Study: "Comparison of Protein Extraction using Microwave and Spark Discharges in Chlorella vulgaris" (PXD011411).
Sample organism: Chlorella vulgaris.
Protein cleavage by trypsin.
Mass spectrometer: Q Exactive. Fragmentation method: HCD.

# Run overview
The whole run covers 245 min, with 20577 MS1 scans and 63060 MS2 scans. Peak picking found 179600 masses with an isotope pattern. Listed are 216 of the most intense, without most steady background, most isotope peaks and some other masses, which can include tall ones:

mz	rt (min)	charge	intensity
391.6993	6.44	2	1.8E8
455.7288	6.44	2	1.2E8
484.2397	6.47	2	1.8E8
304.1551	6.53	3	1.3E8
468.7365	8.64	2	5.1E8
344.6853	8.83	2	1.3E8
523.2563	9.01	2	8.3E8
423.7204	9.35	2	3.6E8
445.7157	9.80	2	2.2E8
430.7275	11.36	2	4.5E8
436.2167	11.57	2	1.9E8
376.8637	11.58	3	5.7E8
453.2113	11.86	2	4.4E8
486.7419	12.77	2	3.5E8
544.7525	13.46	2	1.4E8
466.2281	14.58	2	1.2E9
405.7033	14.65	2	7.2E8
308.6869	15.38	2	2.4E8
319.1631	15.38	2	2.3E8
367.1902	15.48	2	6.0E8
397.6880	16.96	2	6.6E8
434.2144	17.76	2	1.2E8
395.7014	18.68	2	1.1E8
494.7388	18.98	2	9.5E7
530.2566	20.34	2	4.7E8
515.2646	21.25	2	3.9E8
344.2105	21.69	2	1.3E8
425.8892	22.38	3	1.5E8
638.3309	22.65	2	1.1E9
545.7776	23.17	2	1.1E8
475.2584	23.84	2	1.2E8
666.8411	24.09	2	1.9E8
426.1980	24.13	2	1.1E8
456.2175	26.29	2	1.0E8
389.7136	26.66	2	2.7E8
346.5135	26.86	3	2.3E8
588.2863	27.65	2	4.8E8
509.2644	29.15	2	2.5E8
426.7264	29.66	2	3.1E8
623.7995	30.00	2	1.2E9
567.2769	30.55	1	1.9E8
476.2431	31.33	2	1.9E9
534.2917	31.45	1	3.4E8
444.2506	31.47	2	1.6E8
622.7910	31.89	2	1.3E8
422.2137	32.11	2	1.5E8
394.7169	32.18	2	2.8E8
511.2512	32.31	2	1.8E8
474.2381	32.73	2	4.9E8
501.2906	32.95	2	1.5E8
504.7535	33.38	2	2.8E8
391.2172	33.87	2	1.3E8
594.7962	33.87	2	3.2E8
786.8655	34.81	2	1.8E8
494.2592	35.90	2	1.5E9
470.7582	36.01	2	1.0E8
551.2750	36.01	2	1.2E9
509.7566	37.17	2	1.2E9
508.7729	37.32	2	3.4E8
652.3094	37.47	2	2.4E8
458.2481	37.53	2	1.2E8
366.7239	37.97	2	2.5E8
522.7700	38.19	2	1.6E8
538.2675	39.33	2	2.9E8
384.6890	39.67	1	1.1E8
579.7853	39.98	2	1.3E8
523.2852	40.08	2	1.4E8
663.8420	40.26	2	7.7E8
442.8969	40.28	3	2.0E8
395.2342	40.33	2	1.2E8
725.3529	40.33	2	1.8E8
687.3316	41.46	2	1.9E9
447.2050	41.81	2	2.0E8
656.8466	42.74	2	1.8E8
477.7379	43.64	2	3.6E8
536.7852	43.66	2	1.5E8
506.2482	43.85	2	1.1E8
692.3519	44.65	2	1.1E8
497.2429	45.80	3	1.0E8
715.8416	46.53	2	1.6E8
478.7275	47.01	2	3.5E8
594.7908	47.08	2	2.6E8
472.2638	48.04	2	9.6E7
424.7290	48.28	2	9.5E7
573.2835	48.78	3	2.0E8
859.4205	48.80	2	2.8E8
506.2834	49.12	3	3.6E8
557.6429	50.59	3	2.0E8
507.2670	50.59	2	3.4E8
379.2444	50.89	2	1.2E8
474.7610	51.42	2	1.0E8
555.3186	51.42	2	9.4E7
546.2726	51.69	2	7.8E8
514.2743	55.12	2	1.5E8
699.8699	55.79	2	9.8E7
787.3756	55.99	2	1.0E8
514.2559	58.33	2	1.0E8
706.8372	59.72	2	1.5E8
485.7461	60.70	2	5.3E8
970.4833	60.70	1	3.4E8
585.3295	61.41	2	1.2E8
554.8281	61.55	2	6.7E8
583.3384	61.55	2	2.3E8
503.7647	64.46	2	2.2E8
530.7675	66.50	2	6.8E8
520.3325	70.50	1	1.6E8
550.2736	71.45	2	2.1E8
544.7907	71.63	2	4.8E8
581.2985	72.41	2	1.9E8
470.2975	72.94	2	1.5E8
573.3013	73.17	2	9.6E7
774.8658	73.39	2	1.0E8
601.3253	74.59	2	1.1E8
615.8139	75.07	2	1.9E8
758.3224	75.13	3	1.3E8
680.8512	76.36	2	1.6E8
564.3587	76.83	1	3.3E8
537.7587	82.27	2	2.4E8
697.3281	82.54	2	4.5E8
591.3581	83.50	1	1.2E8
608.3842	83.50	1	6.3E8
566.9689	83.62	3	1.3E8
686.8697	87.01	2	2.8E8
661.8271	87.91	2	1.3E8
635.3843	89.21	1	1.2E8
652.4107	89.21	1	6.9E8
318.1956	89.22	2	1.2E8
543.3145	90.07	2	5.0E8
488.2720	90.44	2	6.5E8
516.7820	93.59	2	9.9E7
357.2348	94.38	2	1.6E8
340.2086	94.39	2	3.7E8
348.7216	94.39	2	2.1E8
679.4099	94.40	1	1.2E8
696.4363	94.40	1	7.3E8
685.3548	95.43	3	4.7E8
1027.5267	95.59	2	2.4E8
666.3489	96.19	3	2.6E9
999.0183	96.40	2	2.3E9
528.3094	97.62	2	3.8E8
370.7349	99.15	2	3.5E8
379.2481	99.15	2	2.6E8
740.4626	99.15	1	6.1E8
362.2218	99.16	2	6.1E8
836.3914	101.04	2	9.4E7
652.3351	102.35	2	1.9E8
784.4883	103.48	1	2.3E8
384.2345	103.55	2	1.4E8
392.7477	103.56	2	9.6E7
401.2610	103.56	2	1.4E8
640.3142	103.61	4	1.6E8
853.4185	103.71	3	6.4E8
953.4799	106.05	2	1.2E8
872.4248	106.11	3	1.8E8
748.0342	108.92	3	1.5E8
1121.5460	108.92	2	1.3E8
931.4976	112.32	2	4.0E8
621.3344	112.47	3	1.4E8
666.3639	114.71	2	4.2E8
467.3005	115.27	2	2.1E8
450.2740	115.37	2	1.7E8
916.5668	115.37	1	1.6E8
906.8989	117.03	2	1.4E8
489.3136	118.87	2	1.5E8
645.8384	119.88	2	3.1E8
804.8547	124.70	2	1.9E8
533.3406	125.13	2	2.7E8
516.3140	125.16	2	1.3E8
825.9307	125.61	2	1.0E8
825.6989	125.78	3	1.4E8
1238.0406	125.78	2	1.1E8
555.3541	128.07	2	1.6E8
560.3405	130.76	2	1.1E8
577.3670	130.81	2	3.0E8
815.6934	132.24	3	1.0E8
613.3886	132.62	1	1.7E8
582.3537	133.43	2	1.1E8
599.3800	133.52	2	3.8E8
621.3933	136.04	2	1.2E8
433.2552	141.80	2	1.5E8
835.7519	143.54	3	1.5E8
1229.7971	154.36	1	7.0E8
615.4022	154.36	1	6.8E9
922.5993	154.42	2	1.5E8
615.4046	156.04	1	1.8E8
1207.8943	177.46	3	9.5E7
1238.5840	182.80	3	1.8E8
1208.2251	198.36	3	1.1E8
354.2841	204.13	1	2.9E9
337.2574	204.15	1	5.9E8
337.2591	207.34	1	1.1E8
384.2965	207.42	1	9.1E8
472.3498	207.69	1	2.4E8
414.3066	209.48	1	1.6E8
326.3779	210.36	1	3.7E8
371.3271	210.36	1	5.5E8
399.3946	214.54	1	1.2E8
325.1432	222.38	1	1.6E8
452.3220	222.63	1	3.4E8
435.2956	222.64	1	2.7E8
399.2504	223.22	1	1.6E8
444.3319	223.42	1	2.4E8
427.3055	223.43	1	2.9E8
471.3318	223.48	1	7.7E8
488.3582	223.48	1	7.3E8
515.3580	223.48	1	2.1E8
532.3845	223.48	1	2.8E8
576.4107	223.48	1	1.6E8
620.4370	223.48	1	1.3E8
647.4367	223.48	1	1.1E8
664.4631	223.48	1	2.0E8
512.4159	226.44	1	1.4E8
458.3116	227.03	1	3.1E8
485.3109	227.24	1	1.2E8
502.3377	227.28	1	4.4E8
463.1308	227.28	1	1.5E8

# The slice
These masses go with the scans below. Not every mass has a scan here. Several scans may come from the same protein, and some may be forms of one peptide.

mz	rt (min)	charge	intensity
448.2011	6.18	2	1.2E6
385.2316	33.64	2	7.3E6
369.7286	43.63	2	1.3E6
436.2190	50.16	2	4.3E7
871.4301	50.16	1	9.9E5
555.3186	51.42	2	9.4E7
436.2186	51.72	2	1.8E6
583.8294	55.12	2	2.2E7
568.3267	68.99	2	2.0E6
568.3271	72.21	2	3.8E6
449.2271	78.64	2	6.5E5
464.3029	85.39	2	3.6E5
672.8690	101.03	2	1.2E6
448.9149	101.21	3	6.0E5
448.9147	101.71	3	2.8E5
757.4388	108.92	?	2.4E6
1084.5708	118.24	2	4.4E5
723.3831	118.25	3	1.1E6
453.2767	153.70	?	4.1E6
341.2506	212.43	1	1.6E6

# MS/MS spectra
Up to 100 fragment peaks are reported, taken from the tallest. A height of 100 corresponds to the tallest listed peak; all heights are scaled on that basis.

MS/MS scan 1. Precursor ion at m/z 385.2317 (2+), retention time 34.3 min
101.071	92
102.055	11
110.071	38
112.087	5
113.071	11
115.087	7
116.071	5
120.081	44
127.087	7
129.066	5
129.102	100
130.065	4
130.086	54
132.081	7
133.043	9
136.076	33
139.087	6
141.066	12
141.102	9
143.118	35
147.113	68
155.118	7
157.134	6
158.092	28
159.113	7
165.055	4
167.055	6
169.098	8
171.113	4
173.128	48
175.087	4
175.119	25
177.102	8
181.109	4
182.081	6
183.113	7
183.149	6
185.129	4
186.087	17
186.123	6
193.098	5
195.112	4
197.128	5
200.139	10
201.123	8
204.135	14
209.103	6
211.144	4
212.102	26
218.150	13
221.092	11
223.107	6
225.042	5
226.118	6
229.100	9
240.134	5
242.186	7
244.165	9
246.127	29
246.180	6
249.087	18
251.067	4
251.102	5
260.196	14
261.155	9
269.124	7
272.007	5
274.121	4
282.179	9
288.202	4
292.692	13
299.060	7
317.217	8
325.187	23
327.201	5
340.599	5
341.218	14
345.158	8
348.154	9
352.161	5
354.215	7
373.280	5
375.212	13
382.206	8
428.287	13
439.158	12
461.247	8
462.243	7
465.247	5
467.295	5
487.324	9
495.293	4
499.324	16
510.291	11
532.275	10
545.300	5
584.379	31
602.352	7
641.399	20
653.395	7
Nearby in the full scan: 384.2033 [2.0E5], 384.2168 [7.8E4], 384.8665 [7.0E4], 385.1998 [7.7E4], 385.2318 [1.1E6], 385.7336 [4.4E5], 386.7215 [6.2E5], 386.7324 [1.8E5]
ID: (cam)-AGPNLLK
Assignment confidence: 0.85
Could also be: none close
Source protein: Photosystem I reaction center subunit II, chloroplastic (D9Q98_007512, A0A9D4TLJ5)
Identified fragments:
ion	m/z
a1	101.07
b1	129.07
y1-H2O	129.10
y1-NH3	130.09
y1	147.11
a2	158.09
b2	186.09
y2-H2O	242.19
y4++	244.17
y2	260.20
int(GPN)	269.12
y5++	292.69
int(PNL)	325.19
int(NLL)	341.22
y3	373.28
int(GPNL)	382.21
y4	487.32
y5	584.38
y6	641.40

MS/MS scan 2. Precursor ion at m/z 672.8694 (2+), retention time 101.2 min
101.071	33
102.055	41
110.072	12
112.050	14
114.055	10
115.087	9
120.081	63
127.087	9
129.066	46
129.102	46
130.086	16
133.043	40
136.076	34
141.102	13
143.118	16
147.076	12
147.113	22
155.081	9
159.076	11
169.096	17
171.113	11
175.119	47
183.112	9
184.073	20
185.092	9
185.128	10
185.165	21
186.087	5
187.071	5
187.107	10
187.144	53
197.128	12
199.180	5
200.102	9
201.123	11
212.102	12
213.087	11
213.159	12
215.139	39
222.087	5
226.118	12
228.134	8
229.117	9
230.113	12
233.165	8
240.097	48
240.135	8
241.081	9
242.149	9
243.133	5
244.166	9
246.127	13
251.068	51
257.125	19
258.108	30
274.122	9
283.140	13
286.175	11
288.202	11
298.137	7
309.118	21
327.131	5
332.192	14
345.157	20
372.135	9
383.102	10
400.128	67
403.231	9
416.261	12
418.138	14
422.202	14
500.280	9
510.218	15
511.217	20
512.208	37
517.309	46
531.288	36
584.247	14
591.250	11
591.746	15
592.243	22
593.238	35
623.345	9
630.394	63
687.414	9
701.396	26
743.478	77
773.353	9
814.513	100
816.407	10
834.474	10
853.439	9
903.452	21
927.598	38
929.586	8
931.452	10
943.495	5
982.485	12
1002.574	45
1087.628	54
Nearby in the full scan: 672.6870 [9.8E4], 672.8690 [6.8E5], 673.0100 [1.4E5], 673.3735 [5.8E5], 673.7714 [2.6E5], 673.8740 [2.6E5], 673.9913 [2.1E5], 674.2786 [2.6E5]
ID: EQC(cam)LALLTQLR
Assignment confidence: 0.99
Could also be: none close
Source protein: Photosystem I reaction center subunit II, chloroplastic (D9Q98_007512, A0A9D4TLJ5)
Identified fragments:
ion	m/z
immonium Q	101.07
a1	102.06
immonium C(cam)	133.04
y1	175.12
a2	230.11
b2-H2O	240.10
b2-NH3	241.08
b2	258.11
y2	288.20
int(C(cam)LA)	345.16
b3-H2O	400.13
y3	416.26
b3	418.14
y4-NH3	500.28
y4	517.31
b5-H2O	584.25
y5	630.39
y6	743.48
y7	814.51
y8	927.60
y9	1087.63

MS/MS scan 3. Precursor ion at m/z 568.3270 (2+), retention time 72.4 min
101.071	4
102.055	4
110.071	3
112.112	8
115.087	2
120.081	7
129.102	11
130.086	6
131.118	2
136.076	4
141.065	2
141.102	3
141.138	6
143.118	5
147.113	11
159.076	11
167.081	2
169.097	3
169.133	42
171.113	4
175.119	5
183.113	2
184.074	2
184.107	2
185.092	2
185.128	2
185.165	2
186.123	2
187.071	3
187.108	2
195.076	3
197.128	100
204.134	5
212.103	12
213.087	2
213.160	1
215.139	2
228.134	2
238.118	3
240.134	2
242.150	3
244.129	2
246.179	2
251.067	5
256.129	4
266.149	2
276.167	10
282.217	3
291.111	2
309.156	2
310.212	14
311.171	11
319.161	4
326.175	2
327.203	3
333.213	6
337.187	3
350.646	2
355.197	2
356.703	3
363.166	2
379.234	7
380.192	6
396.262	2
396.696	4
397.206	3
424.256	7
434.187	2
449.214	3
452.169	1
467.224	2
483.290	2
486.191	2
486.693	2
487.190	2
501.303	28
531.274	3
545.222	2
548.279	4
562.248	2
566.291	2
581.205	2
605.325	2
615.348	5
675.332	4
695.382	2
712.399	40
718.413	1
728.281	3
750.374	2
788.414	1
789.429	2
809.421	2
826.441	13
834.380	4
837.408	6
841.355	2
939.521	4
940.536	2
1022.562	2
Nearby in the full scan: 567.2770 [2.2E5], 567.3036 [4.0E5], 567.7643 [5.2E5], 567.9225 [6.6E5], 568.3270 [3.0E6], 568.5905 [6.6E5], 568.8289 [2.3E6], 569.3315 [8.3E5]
ID: (+26)-IGLNPNPASVK
Assignment confidence: 0.80
Could also be: none close
Source protein: Photosystem I reaction center subunit II, chloroplastic (D9Q98_007512, A0A9D4TLJ5), if the peptide is right
Identified fragments:
ion	m/z
a1	112.11
y1-H2O	129.10
y1-NH3	130.09
int(AS-H2O)	141.07
int(PA-CO)	141.10
int(GL-CO)	143.12
y1	147.11
int(AS)	159.08
int(PA)	169.10
a2	169.13
int(GL)	171.11
int(NP-CO)	184.11
int(SV)	187.11
b2	197.13
int(NP)	212.10
int(LN)	228.13
int(PAS-H2O)	238.12
y5-H2O++	242.15
y2	246.18
int(PAS)	256.13
a3	282.22
int(PNP)	309.16
b3	310.21
y3	333.21
int(PASV)	355.20
y7++	356.70
int(PNPA)	380.19
a4	396.26
b4	424.26
int(PNPAS)	467.22
y5-H2O	483.29
y5	501.30
int(PNPASV)	566.29
y6	615.35
y7	712.40
y8-NH3	809.42
y8	826.44
y9	939.52

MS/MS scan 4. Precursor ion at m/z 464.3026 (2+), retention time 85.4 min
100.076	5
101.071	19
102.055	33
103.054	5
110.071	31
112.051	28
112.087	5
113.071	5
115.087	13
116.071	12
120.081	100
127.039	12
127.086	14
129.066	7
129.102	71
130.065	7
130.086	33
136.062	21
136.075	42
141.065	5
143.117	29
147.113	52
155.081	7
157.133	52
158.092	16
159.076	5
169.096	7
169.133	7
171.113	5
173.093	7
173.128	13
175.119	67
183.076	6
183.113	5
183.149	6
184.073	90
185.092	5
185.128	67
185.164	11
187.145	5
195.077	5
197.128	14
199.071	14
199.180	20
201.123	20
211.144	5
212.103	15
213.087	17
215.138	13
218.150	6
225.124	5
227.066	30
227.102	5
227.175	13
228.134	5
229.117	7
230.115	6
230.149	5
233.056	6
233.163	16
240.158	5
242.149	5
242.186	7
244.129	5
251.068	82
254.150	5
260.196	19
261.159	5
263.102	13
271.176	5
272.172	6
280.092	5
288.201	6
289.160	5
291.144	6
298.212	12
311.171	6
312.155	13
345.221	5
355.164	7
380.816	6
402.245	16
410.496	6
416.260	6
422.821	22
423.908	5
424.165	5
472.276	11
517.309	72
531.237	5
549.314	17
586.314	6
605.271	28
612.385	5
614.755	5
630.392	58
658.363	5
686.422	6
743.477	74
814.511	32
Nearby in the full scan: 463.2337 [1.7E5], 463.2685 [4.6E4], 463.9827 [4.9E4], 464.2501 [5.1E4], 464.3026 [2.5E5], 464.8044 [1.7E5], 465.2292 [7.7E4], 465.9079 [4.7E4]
Compared with scan 2, this peptide measures about 417.13 Da lighter. The peaks in common include scan 2's y1, y2, y3, y4, y5, y6 and y7.
ID: LALLTQLR
Assignment confidence: 0.99
Could also be: none close
Source protein: Photosystem I reaction center subunit II, chloroplastic (D9Q98_007512, A0A9D4TLJ5)
Identified fragments:
ion	m/z
immonium Q	101.07
immonium R-NH3	112.09
a2	157.13
y1-NH3	158.09
y1	175.12
b2	185.13
y2-NH3	271.18
y2	288.20
b3	298.21
y3	416.26
y4	517.31
y5-H2O	612.39
y5	630.39
y6	743.48
y7	814.51

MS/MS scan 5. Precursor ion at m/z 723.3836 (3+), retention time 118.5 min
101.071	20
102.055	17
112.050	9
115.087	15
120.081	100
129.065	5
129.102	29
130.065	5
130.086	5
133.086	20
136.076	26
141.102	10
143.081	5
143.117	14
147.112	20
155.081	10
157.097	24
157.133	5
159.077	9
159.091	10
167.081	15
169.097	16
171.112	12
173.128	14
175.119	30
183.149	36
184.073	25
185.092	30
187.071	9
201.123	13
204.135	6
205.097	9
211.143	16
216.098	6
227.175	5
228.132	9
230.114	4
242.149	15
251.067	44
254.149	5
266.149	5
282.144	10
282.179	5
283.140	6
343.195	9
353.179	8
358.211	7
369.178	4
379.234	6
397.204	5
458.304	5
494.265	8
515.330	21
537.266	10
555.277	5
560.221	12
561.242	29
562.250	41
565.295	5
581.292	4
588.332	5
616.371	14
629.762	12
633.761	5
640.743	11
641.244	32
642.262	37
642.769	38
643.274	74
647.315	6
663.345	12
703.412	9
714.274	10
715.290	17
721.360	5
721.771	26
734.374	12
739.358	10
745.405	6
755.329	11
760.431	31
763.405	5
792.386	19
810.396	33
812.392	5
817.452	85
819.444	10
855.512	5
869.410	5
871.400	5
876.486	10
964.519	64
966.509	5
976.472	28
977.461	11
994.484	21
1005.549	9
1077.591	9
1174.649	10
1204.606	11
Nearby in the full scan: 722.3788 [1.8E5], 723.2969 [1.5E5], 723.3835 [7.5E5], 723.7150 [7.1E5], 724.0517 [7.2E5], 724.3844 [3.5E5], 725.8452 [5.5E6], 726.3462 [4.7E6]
ID: SPPALDASAPSPIFGGSTGGLLR
Assignment confidence: 0.99
Could also be: none close
Source protein: Photosystem I reaction center subunit II, chloroplastic (D9Q98_007512, A0A9D4TLJ5)
Identified fragments:
ion	m/z
immonium F	120.08
a2	157.10
b2-H2O	167.08
y1	175.12
b2	185.09
int(TGG)	216.10
int(GGL)	228.13
int(ASA)	230.11
a3	254.15
int(PPA)	266.15
b3	282.14
int(PAL)	282.18
b4	353.18
int(PIF)	358.21
int(PPAL)	379.23
int(PALD)	397.20
y4	458.30
y5	515.33
int(PALDAS)	555.28
int(PPALDA)	565.30
b6	581.29
y6	616.37
y7	703.41
b8-H2O	721.36
b8	739.36
y8	760.43
b9-H2O	792.39
b9	810.40
y9	817.45
y10	964.52
b11-H2O	976.47
b11	994.48
y11	1077.59
y12	1174.65
b13	1204.61

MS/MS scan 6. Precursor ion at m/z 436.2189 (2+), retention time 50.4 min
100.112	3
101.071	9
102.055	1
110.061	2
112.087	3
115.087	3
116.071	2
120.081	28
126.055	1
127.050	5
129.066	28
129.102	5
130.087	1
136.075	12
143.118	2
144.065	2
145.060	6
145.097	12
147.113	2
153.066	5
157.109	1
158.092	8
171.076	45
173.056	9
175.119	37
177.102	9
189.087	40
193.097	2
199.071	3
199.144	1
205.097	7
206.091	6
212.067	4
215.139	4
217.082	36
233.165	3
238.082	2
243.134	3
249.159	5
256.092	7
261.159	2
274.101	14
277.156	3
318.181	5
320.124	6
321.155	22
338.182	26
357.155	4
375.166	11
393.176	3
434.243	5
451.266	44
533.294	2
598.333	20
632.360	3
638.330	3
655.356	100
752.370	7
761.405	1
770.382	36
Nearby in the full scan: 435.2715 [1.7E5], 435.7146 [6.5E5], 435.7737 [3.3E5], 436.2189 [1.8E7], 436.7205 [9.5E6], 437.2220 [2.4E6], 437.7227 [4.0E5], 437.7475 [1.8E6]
ID: TDGFIYR
Assignment confidence: 0.99
Could also be: none close
Source protein: Photosystem I reaction center subunit II, chloroplastic (D9Q98_007512, A0A9D4TLJ5)
Identified fragments:
ion	m/z
immonium R-NH3	112.09
immonium F	120.08
immonium Y	136.08
int(DG-CO)	145.06
y1-H2O	157.11
y1-NH3	158.09
int(DG)	173.06
y1	175.12
int(GF-CO)	177.10
a2	189.09
b2-H2O	199.07
int(GF)	205.10
b2	217.08
int(FI-CO)	233.17
int(IY-CO)	249.16
b3-H2O	256.09
int(FI)	261.16
b3	274.10
int(IY)	277.16
int(GFI)	318.18
int(DGF)	320.12
y2-NH3	321.16
y2	338.18
y3-NH3	434.24
y3	451.27
y4	598.33
y5-NH3	638.33
y5	655.36
y6-H2O	752.37
y6	770.38

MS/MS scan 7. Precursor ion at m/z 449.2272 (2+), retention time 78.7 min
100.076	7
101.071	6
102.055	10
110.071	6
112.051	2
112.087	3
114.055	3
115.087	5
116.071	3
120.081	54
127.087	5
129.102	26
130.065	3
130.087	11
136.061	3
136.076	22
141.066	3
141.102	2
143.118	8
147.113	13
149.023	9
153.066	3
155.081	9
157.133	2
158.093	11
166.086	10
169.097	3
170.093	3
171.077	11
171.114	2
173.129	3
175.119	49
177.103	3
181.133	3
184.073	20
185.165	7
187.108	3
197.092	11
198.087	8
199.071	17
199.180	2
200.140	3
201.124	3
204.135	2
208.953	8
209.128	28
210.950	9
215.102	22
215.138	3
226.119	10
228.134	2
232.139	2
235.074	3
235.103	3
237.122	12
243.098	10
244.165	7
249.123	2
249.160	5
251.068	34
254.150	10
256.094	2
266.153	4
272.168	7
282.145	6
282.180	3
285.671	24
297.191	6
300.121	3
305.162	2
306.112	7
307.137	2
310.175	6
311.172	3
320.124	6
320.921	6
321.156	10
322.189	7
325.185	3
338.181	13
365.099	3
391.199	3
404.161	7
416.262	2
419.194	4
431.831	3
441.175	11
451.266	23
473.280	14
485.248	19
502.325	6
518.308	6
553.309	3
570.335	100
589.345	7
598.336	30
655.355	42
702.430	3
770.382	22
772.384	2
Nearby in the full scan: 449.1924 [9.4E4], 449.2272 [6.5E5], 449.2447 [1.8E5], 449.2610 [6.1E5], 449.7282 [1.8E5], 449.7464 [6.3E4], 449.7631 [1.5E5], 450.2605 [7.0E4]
Compared with scan 6, the neutral mass is about 26.02 Da heavier. Shared peaks include that scan's y1, y2, y3, y4, y5 and y6. Moved by the same mass: that scan's b2 to 243.10, b3 to 300.12.
ID: (+26)-TDGFIYR
Assignment confidence: 0.85
Could also be: none close
Source protein: Photosystem I reaction center subunit II, chloroplastic (D9Q98_007512, A0A9D4TLJ5)
Identified fragments:
ion	m/z
a1	100.08
immonium R-NH3	112.09
immonium F	120.08
immonium Y	136.08
y1-NH3	158.09
y1	175.12
a2	215.10
b2	243.10
b3	300.12
int(DGF)	320.12
y2-NH3	321.16
y2	338.18
y3	451.27
y4	598.34
y5	655.36
y6	770.38

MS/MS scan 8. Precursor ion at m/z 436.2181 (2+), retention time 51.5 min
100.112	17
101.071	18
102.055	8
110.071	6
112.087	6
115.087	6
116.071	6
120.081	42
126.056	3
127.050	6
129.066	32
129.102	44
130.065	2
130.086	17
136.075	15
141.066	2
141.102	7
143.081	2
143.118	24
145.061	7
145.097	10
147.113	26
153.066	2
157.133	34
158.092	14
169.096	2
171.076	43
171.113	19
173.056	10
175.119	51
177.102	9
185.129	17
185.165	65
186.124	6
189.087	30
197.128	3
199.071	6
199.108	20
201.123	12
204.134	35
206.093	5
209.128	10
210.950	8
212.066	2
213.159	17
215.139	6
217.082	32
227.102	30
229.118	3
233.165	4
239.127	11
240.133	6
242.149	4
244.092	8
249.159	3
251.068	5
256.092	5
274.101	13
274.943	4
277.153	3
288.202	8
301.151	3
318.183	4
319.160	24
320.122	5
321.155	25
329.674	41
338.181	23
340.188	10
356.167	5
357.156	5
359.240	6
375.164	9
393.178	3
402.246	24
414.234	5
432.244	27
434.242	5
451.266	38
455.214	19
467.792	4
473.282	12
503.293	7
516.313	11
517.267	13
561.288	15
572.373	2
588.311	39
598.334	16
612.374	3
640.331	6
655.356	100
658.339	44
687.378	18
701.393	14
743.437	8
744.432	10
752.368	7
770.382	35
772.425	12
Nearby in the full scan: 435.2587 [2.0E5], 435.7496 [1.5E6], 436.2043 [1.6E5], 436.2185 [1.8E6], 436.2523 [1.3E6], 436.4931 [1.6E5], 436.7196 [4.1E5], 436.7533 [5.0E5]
The same precursor as scan 6. Recurring here: that scan's b2, b3, y1, y2, y3, y4, y5 and y6.
ID: TDGFIYR
Assignment confidence: 0.99
Could also be: none close
Source protein: Photosystem I reaction center subunit II, chloroplastic (D9Q98_007512, A0A9D4TLJ5)
Identified fragments:
ion	m/z
immonium R-NH3	112.09
immonium F	120.08
immonium Y	136.08
y1-NH3	158.09
y1	175.12
a2	189.09
b2-H2O	199.07
b2	217.08
b3-H2O	256.09
b3	274.10
int(GFI)	318.18
int(DGF)	320.12
y2-NH3	321.16
y2	338.18
y3-NH3	434.24
y3	451.27
y4	598.33
y5	655.36
y6-H2O	752.37
y6	770.38

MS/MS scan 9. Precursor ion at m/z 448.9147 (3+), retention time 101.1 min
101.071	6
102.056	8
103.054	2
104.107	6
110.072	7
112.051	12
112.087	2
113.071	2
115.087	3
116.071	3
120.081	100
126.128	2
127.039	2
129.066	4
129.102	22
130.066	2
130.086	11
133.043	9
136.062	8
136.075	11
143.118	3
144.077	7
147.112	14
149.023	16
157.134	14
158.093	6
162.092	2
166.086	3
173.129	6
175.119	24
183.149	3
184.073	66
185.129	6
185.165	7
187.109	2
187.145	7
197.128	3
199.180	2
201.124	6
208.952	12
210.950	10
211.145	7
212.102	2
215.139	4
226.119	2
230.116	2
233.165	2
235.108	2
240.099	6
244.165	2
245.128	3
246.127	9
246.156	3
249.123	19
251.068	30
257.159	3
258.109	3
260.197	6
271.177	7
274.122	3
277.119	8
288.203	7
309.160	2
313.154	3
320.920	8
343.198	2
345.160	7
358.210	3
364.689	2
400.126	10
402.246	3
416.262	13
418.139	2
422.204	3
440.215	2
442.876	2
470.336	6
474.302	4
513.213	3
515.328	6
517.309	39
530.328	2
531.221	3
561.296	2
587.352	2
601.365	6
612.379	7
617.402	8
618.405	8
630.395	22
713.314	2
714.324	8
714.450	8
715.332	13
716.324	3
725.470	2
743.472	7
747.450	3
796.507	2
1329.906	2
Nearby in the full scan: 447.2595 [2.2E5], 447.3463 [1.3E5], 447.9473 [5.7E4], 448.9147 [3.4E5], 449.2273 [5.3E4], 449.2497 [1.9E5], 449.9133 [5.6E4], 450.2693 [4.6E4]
Same neutral mass as scan 2, at another charge and at about the same time. Recurring here: scan 2's b2, b3, y1, y2, y3, y4, y5 and y6.
ID: EQC(cam)LALLTQLR
Assignment confidence: 0.99
Could also be: none close
Source protein: Photosystem I reaction center subunit II, chloroplastic (D9Q98_007512, A0A9D4TLJ5)
Identified fragments:
ion	m/z
immonium Q	101.07
a1	102.06
immonium R-NH3	112.09
immonium C(cam)	133.04
y1-NH3	158.09
y1	175.12
a2	230.12
b2-H2O	240.10
b2	258.11
y2-NH3	271.18
y2	288.20
int(LTQ)	343.20
int(C(cam)LA)	345.16
b3-H2O	400.13
y3	416.26
b3	418.14
b4-H2O	513.21
y4	517.31
b4	531.22
y5-H2O	612.38
y5	630.40
y6-H2O	725.47
y6	743.47
y7-H2O	796.51

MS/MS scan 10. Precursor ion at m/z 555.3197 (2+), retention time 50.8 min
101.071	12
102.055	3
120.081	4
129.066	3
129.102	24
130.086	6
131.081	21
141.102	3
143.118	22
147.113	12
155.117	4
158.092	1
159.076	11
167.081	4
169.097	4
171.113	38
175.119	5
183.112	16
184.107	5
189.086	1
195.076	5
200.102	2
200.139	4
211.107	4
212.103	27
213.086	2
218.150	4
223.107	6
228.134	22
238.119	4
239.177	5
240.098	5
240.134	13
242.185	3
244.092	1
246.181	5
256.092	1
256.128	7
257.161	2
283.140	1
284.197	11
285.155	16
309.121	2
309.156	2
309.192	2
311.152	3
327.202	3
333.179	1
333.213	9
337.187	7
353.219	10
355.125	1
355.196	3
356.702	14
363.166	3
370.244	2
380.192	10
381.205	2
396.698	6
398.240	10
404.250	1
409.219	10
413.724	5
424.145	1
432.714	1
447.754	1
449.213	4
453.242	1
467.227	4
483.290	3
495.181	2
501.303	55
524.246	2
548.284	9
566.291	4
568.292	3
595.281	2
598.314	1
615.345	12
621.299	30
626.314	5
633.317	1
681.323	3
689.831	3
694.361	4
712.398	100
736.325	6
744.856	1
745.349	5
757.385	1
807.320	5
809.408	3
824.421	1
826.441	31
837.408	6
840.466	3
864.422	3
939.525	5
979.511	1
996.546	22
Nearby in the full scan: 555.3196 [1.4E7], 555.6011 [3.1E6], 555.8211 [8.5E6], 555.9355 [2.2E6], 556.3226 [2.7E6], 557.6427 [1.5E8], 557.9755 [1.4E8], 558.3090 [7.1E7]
ID: IGLNPNPASVK
Assignment confidence: 0.99
Could also be: none close
Source protein: Photosystem I reaction center subunit II, chloroplastic (D9Q98_007512, A0A9D4TLJ5)
Identified fragments:
ion	m/z
y1-H2O	129.10
y1-NH3	130.09
int(AS-CO)	131.08
int(PA-CO)	141.10
a2	143.12
y1	147.11
int(AS)	159.08
int(PA)	169.10
b2	171.11
int(NP-CO)	184.11
int(LN-CO)	200.14
int(NP)	212.10
int(LN)	228.13
int(PAS-H2O)	238.12
y2	246.18
int(PAS)	256.13
int(NPA)	283.14
b3	284.20
int(GLN)	285.16
int(PNP)	309.16
y3	333.21
int(PASV)	355.20
y7++	356.70
a4	370.24
int(PNPA)	380.19
b4	398.24
y4	404.25
y8++	413.72
int(PNPAS)	467.23
y5-H2O	483.29
y5	501.30
int(PNPASV)	566.29
y6-NH3	598.31
y6	615.35
y7	712.40
y8-NH3	809.41
y8	826.44
y9	939.53
y10-NH3	979.51
y10	996.55

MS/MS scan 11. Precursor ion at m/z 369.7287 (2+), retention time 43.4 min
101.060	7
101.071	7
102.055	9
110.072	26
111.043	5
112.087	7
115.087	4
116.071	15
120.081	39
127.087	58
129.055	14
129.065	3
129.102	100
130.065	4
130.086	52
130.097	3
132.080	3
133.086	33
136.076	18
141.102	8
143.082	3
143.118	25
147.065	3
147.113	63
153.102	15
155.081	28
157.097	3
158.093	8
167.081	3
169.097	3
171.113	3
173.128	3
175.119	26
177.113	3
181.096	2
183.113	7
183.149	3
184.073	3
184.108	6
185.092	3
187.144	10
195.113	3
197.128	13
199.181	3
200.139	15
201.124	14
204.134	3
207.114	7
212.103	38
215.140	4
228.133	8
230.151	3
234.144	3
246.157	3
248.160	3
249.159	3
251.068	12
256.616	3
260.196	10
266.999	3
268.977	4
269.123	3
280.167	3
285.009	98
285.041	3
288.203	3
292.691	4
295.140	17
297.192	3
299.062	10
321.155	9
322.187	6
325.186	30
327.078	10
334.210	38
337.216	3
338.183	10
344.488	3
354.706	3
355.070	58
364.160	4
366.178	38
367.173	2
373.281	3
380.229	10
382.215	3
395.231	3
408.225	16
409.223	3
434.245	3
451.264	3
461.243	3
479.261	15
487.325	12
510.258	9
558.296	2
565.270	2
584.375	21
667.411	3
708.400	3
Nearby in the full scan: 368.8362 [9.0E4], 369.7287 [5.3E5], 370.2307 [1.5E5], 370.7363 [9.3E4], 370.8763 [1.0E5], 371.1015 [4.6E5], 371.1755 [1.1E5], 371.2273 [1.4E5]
ID: unknown

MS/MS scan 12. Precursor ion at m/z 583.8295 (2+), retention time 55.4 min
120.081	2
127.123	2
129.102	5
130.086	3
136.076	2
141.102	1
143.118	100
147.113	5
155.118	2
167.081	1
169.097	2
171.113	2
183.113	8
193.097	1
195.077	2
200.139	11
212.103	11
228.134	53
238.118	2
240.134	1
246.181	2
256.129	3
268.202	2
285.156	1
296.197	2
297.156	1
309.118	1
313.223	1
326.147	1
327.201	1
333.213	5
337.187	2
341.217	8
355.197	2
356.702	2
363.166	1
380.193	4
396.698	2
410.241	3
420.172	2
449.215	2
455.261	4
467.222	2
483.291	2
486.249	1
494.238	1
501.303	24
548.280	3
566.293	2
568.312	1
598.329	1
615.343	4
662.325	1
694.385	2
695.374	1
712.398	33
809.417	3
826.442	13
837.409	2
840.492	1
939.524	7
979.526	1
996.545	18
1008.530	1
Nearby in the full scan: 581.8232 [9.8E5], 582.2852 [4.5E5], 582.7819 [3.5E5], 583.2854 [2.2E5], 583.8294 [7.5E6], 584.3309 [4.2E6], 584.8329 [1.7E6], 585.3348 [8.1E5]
Against scan 10, this peptide measures about 57.02 Da heavier. Recurring here: that scan's y3, y5, y6, y7, y7++, y8, y9 and y10. Moved by the same mass: that scan's b2 to 228.13, b3 to 341.22, b4 to 455.26.
ID: (cam)-IGLNPNPASVK
Assignment confidence: 0.90
Could also be: none close
Source protein: Photosystem I reaction center subunit II, chloroplastic (D9Q98_007512, A0A9D4TLJ5)
Identified fragments:
ion	m/z
y1-H2O	129.10
y1-NH3	130.09
int(PA-CO)	141.10
a1	143.12
y1	147.11
int(PA)	169.10
b1	171.11
a2	200.14
int(NP)	212.10
b2	228.13
int(PAS-H2O)	238.12
y2	246.18
int(PAS)	256.13
int(GLN)	285.16
a3	313.22
int(NPN)	326.15
y3	333.21
b3	341.22
int(PASV)	355.20
y7++	356.70
int(PNPA)	380.19
b4	455.26
int(PNPAS)	467.22
y5-H2O	483.29
y5	501.30
int(PNPASV)	566.29
y6	615.34
y7-H2O	694.39
y7-NH3	695.37
y7	712.40
y8-NH3	809.42
y8	826.44
y9	939.52
y10-NH3	979.53
y10	996.55

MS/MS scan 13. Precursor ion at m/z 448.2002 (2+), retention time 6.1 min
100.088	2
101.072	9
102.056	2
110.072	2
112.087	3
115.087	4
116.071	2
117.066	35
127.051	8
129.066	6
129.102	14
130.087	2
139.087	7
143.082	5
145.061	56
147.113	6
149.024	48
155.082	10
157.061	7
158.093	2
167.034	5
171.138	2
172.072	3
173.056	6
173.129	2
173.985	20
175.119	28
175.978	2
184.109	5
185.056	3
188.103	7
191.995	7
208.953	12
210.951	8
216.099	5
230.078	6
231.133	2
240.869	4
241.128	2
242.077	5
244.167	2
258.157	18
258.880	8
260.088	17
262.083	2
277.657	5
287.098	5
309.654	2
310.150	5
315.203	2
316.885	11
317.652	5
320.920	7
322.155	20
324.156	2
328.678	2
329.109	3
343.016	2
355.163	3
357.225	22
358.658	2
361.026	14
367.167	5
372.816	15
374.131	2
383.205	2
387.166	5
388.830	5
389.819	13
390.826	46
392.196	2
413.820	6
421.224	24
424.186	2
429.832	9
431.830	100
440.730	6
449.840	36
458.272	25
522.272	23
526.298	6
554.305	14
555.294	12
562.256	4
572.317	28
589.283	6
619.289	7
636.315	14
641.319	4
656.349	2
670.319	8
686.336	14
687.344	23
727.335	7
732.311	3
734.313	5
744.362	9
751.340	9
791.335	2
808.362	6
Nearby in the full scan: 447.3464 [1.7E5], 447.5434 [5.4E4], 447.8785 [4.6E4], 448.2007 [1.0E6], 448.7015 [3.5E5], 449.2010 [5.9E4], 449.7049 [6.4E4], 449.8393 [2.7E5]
ID: SGDNTVM(ox)R
Assignment confidence: 0.99
Could also be: none close
Source protein: Photosystem I reaction center subunit II, chloroplastic (D9Q98_007512, A0A9D4TLJ5)
Identified fragments:
ion	m/z
immonium R-NH3	112.09
a2	117.07
b2-H2O	127.05
b2	145.06
y1-NH3	158.09
y1	175.12
b3-H2O	242.08
y2-CH4SO	258.16
b3	260.09
int(GDN)	287.10
y5-H2O++	309.65
y5-NH3++	310.15
y2	322.16
y3-CH4SO	357.23
y6-H2O++	367.17
b4	374.13
y3	421.22
y4-CH4SO	458.27
y4	522.27
y5-CH4SO	572.32
y5-NH3	619.29
y5	636.32
y6-CH4SO	687.34
y6-NH3	734.31
y7-CH4SO	744.36
y6	751.34
y7-NH3	791.34
y7	808.36

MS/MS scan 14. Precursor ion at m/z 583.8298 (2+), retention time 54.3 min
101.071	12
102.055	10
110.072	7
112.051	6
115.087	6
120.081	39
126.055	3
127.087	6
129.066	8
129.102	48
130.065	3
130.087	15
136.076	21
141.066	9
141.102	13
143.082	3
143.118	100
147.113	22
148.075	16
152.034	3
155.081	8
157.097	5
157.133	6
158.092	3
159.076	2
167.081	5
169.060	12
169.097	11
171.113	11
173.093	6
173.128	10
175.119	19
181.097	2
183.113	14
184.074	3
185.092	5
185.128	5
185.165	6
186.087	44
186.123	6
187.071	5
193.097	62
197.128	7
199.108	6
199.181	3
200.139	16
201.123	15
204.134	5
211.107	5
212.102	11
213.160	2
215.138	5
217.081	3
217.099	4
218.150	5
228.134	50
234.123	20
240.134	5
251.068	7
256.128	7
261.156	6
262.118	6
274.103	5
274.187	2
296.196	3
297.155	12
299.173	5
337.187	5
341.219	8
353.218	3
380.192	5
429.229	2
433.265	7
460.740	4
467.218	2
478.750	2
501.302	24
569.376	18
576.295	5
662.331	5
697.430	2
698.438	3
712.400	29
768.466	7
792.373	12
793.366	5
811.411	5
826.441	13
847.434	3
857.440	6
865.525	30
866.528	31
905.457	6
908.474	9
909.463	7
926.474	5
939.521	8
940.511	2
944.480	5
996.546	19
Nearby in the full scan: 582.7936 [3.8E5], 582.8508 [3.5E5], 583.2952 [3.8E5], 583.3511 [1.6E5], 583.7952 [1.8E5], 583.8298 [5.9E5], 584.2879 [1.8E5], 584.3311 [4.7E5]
Same precursor as scan 12. Recurring here: scan 12's b2, b3, y1, y5, y7, y8, y9 and y10.
ID: (cam)-IGLNPNPASVK
Assignment confidence: 0.80
Could also be: none close
Source protein: Photosystem I reaction center subunit II, chloroplastic (D9Q98_007512, A0A9D4TLJ5), if the peptide is right
Identified fragments:
ion	m/z
y1-H2O	129.10
y1-NH3	130.09
a1	143.12
y1	147.11
b1	171.11
a2	200.14
b2	228.13
int(PAS)	256.13
y6-H2O++	299.17
b3	341.22
int(PNPA)	380.19
y5	501.30
y7	712.40
y8	826.44
y9	939.52
y10	996.55

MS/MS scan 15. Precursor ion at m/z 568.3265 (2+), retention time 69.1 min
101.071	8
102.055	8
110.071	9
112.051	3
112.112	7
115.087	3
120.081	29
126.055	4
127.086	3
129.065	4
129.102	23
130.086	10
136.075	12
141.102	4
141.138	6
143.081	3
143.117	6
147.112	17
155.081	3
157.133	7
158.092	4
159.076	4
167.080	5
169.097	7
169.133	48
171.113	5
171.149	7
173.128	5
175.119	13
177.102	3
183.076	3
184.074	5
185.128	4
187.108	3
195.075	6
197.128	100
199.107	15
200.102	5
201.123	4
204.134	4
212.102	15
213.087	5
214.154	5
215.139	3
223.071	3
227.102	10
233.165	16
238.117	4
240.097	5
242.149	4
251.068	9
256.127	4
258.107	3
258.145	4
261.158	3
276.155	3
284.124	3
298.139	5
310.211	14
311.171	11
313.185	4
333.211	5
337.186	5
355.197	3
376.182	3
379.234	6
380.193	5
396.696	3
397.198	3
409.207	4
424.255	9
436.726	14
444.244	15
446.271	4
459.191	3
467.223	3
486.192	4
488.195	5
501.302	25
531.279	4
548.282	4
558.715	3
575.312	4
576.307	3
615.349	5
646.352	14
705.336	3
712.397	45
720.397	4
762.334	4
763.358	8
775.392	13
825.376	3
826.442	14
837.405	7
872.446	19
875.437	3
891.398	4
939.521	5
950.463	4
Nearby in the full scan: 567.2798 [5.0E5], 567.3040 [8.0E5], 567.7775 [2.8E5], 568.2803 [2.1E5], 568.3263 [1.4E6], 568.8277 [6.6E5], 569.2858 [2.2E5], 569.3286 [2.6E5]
Against scan 10, this peptide measures about 26.01 Da heavier. Shared peaks include that scan's y1, y3, y5, y6, y7, y8 and y9. Moved by the same mass: scan 10's b2 to 197.13, b3 to 310.21, b4 to 424.26.
ID: (+26)-IGLNPNPASVK
Assignment confidence: 0.85
Could also be: none close
Source protein: Photosystem I reaction center subunit II, chloroplastic (D9Q98_007512, A0A9D4TLJ5)
Identified fragments:
ion	m/z
a1	112.11
y1-H2O	129.10
y1-NH3	130.09
y1	147.11
a2	169.13
b2	197.13
int(PAS-H2O)	238.12
y5-H2O++	242.15
int(PAS)	256.13
int(ASV)	258.15
b3	310.21
y3	333.21
int(PASV)	355.20
int(PNPA)	380.19
b4	424.26
int(PNPAS)	467.22
y5	501.30
y6	615.35
y7	712.40
y8	826.44
y9	939.52

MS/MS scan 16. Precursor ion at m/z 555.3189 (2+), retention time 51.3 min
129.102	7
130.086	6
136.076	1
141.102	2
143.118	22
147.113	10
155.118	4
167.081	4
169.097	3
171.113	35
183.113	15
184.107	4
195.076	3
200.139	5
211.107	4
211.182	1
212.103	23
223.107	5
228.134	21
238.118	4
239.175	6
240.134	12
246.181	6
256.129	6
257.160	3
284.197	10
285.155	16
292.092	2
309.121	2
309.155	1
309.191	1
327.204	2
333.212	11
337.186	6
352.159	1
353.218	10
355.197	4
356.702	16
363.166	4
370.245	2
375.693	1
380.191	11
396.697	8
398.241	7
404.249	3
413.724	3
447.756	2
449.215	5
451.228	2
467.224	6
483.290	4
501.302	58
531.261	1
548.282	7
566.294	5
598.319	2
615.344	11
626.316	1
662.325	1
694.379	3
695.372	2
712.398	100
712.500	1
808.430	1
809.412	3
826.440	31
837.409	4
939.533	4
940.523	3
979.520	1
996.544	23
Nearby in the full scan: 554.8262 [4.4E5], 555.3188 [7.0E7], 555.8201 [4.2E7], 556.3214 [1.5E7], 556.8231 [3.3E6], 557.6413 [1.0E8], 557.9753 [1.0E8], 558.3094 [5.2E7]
The same precursor as scan 10. Recurring here: scan 10's y5, y6, y7, y7++, y8, y8++, y9 and y10.
ID: IGLNPNPASVK
Assignment confidence: 0.99
Could also be: none close
Source protein: Photosystem I reaction center subunit II, chloroplastic (D9Q98_007512, A0A9D4TLJ5)
Identified fragments:
ion	m/z
y1-H2O	129.10
y1-NH3	130.09
int(PA-CO)	141.10
a2	143.12
y1	147.11
int(PA)	169.10
b2	171.11
int(NP-CO)	184.11
int(LN-CO)	200.14
int(NP)	212.10
int(LN)	228.13
int(PAS-H2O)	238.12
y2	246.18
int(PAS)	256.13
b3	284.20
int(GLN)	285.16
int(PNP)	309.16
y3	333.21
int(PASV)	355.20
y7++	356.70
a4	370.25
int(PNPA)	380.19
b4	398.24
y4	404.25
y8++	413.72
int(PNPAS)	467.22
y5-H2O	483.29
y5	501.30
int(PNPASV)	566.29
y6-NH3	598.32
y6	615.34
y7-NH3	695.37
y7	712.40
y8-H2O	808.43
y8-NH3	809.41
y8	826.44
y9	939.53
y10-NH3	979.52
y10	996.54

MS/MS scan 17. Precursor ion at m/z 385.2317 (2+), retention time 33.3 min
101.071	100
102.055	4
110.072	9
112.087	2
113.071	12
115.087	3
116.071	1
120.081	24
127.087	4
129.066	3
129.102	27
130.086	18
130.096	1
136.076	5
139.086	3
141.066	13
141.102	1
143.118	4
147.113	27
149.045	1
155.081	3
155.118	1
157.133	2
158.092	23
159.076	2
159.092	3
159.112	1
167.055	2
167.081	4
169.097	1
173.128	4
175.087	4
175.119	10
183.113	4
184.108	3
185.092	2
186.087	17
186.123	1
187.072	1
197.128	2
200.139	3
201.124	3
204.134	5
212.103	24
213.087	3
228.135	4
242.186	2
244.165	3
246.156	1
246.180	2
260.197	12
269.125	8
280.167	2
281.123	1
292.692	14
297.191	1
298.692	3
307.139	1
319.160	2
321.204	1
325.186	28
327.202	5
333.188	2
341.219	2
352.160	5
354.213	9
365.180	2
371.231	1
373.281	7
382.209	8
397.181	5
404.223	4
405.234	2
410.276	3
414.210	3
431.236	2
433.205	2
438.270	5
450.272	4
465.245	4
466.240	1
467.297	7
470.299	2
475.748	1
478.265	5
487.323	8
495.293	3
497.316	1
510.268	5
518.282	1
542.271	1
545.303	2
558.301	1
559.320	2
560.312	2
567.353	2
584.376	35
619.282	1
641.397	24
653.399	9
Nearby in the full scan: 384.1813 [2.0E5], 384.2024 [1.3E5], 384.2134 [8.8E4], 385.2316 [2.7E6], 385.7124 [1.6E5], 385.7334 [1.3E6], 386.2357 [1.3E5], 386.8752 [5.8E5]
The same precursor as scan 1. Recurring here: that scan's y1, y2, y3, y4, y4++, y5, y5++ and y6.
ID: (cam)-AGPNLLK
Assignment confidence: 0.90
Could also be: none close
Source protein: Photosystem I reaction center subunit II, chloroplastic (D9Q98_007512, A0A9D4TLJ5)
Identified fragments:
ion	m/z
a1	101.07
int(GP-CO)	127.09
b1	129.07
y1-H2O	129.10
y1-NH3	130.09
y1	147.11
int(GP)	155.08
a2	158.09
int(PN-CO)	184.11
b2	186.09
int(NL-CO)	200.14
int(PN)	212.10
int(NL)	228.14
y2-H2O	242.19
y4++	244.17
y2	260.20
int(GPN)	269.13
y5++	292.69
y6++	321.20
int(PNL)	325.19
int(NLL)	341.22
y3	373.28
int(GPNL)	382.21
b4	397.18
int(PNLL)	438.27
y4-NH3	470.30
y4	487.32
b5	510.27
y5-NH3	567.35
y5	584.38
y6	641.40

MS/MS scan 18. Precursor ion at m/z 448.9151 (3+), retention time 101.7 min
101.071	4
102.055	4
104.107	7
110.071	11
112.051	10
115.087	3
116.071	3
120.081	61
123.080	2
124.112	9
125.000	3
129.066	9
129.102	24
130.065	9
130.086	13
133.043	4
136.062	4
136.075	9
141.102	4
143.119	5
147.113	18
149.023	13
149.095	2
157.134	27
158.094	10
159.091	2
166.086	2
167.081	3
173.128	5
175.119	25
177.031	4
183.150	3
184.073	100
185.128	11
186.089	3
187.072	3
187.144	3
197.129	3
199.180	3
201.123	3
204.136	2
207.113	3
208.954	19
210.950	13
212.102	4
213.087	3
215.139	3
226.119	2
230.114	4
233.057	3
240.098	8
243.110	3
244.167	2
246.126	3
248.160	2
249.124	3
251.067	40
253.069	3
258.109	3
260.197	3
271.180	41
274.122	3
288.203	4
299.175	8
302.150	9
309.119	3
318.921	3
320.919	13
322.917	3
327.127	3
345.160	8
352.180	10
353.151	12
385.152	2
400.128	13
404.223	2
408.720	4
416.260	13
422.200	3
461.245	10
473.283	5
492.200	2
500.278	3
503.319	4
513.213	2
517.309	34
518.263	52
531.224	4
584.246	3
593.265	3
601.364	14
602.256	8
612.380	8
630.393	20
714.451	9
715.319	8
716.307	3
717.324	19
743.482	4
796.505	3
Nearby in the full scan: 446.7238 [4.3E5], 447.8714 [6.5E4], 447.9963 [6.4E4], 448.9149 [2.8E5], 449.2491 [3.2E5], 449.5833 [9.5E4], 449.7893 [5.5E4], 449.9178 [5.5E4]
Same neutral mass as scan 2, in a different charge state. Recurring here: that scan's b2, y1, y2, y3, y4, y5 and y6.
ID: EQC(cam)LALLTQLR
Assignment confidence: 0.99
Could also be: none close
Source protein: Photosystem I reaction center subunit II, chloroplastic (D9Q98_007512, A0A9D4TLJ5)
Identified fragments:
ion	m/z
immonium Q	101.07
a1	102.06
immonium C(cam)	133.04
y1-NH3	158.09
y1	175.12
a2	230.11
b2-H2O	240.10
b2	258.11
y2-NH3	271.18
y2	288.20
int(C(cam)LA)	345.16
b3-H2O	400.13
y3	416.26
y4-NH3	500.28
b4-H2O	513.21
y4	517.31
b4	531.22
b5-H2O	584.25
b5	602.26
y5-H2O	612.38
y5	630.39
y6	743.48
y7-H2O	796.51

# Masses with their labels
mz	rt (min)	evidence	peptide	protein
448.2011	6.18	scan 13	SGDNTVM(ox)R	Photosystem I reaction center subunit II, chloroplastic (A0A9D4TLJ5)
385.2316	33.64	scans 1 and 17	(cam)-AGPNLLK	Photosystem I reaction center subunit II, chloroplastic (A0A9D4TLJ5)
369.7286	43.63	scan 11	unknown	-
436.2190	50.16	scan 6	TDGFIYR	Photosystem I reaction center subunit II, chloroplastic (A0A9D4TLJ5)
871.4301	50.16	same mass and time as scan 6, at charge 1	TDGFIYR	Photosystem I reaction center subunit II, chloroplastic (A0A9D4TLJ5)
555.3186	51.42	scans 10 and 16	IGLNPNPASVK	Photosystem I reaction center subunit II, chloroplastic (A0A9D4TLJ5)
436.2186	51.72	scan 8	TDGFIYR	Photosystem I reaction center subunit II, chloroplastic (A0A9D4TLJ5)
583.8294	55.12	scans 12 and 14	(cam)-IGLNPNPASVK	Photosystem I reaction center subunit II, chloroplastic (A0A9D4TLJ5)
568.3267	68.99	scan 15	(+26)-IGLNPNPASVK	Photosystem I reaction center subunit II, chloroplastic (A0A9D4TLJ5)
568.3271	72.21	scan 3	(+26)-IGLNPNPASVK (uncertain)	Photosystem I reaction center subunit II, chloroplastic (A0A9D4TLJ5), if the peptide is right
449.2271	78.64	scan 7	(+26)-TDGFIYR	Photosystem I reaction center subunit II, chloroplastic (A0A9D4TLJ5)
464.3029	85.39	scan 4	LALLTQLR	Photosystem I reaction center subunit II, chloroplastic (A0A9D4TLJ5)
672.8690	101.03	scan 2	EQC(cam)LALLTQLR	Photosystem I reaction center subunit II, chloroplastic (A0A9D4TLJ5)
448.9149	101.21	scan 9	EQC(cam)LALLTQLR	Photosystem I reaction center subunit II, chloroplastic (A0A9D4TLJ5)
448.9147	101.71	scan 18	EQC(cam)LALLTQLR	Photosystem I reaction center subunit II, chloroplastic (A0A9D4TLJ5)
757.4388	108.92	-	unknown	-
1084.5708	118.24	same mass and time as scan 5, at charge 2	SPPALDASAPSPIFGGSTGGLLR	Photosystem I reaction center subunit II, chloroplastic (A0A9D4TLJ5)
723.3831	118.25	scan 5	SPPALDASAPSPIFGGSTGGLLR	Photosystem I reaction center subunit II, chloroplastic (A0A9D4TLJ5)
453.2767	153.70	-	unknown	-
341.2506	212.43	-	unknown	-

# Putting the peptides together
- Scans 1, 2, 4, 5, 6, 7, 8, 9, 10, 12, 13, 15, 16, 17 and 18: 7 peptides of Photosystem I reaction center subunit II, chloroplastic (D9Q98_007512, A0A9D4TLJ5). These scans cover residues 51-73, 105-111, 116-126, 131-137, 163-170 and 172-182 of its 191 residues. Scans 3 and 14 may belong here too.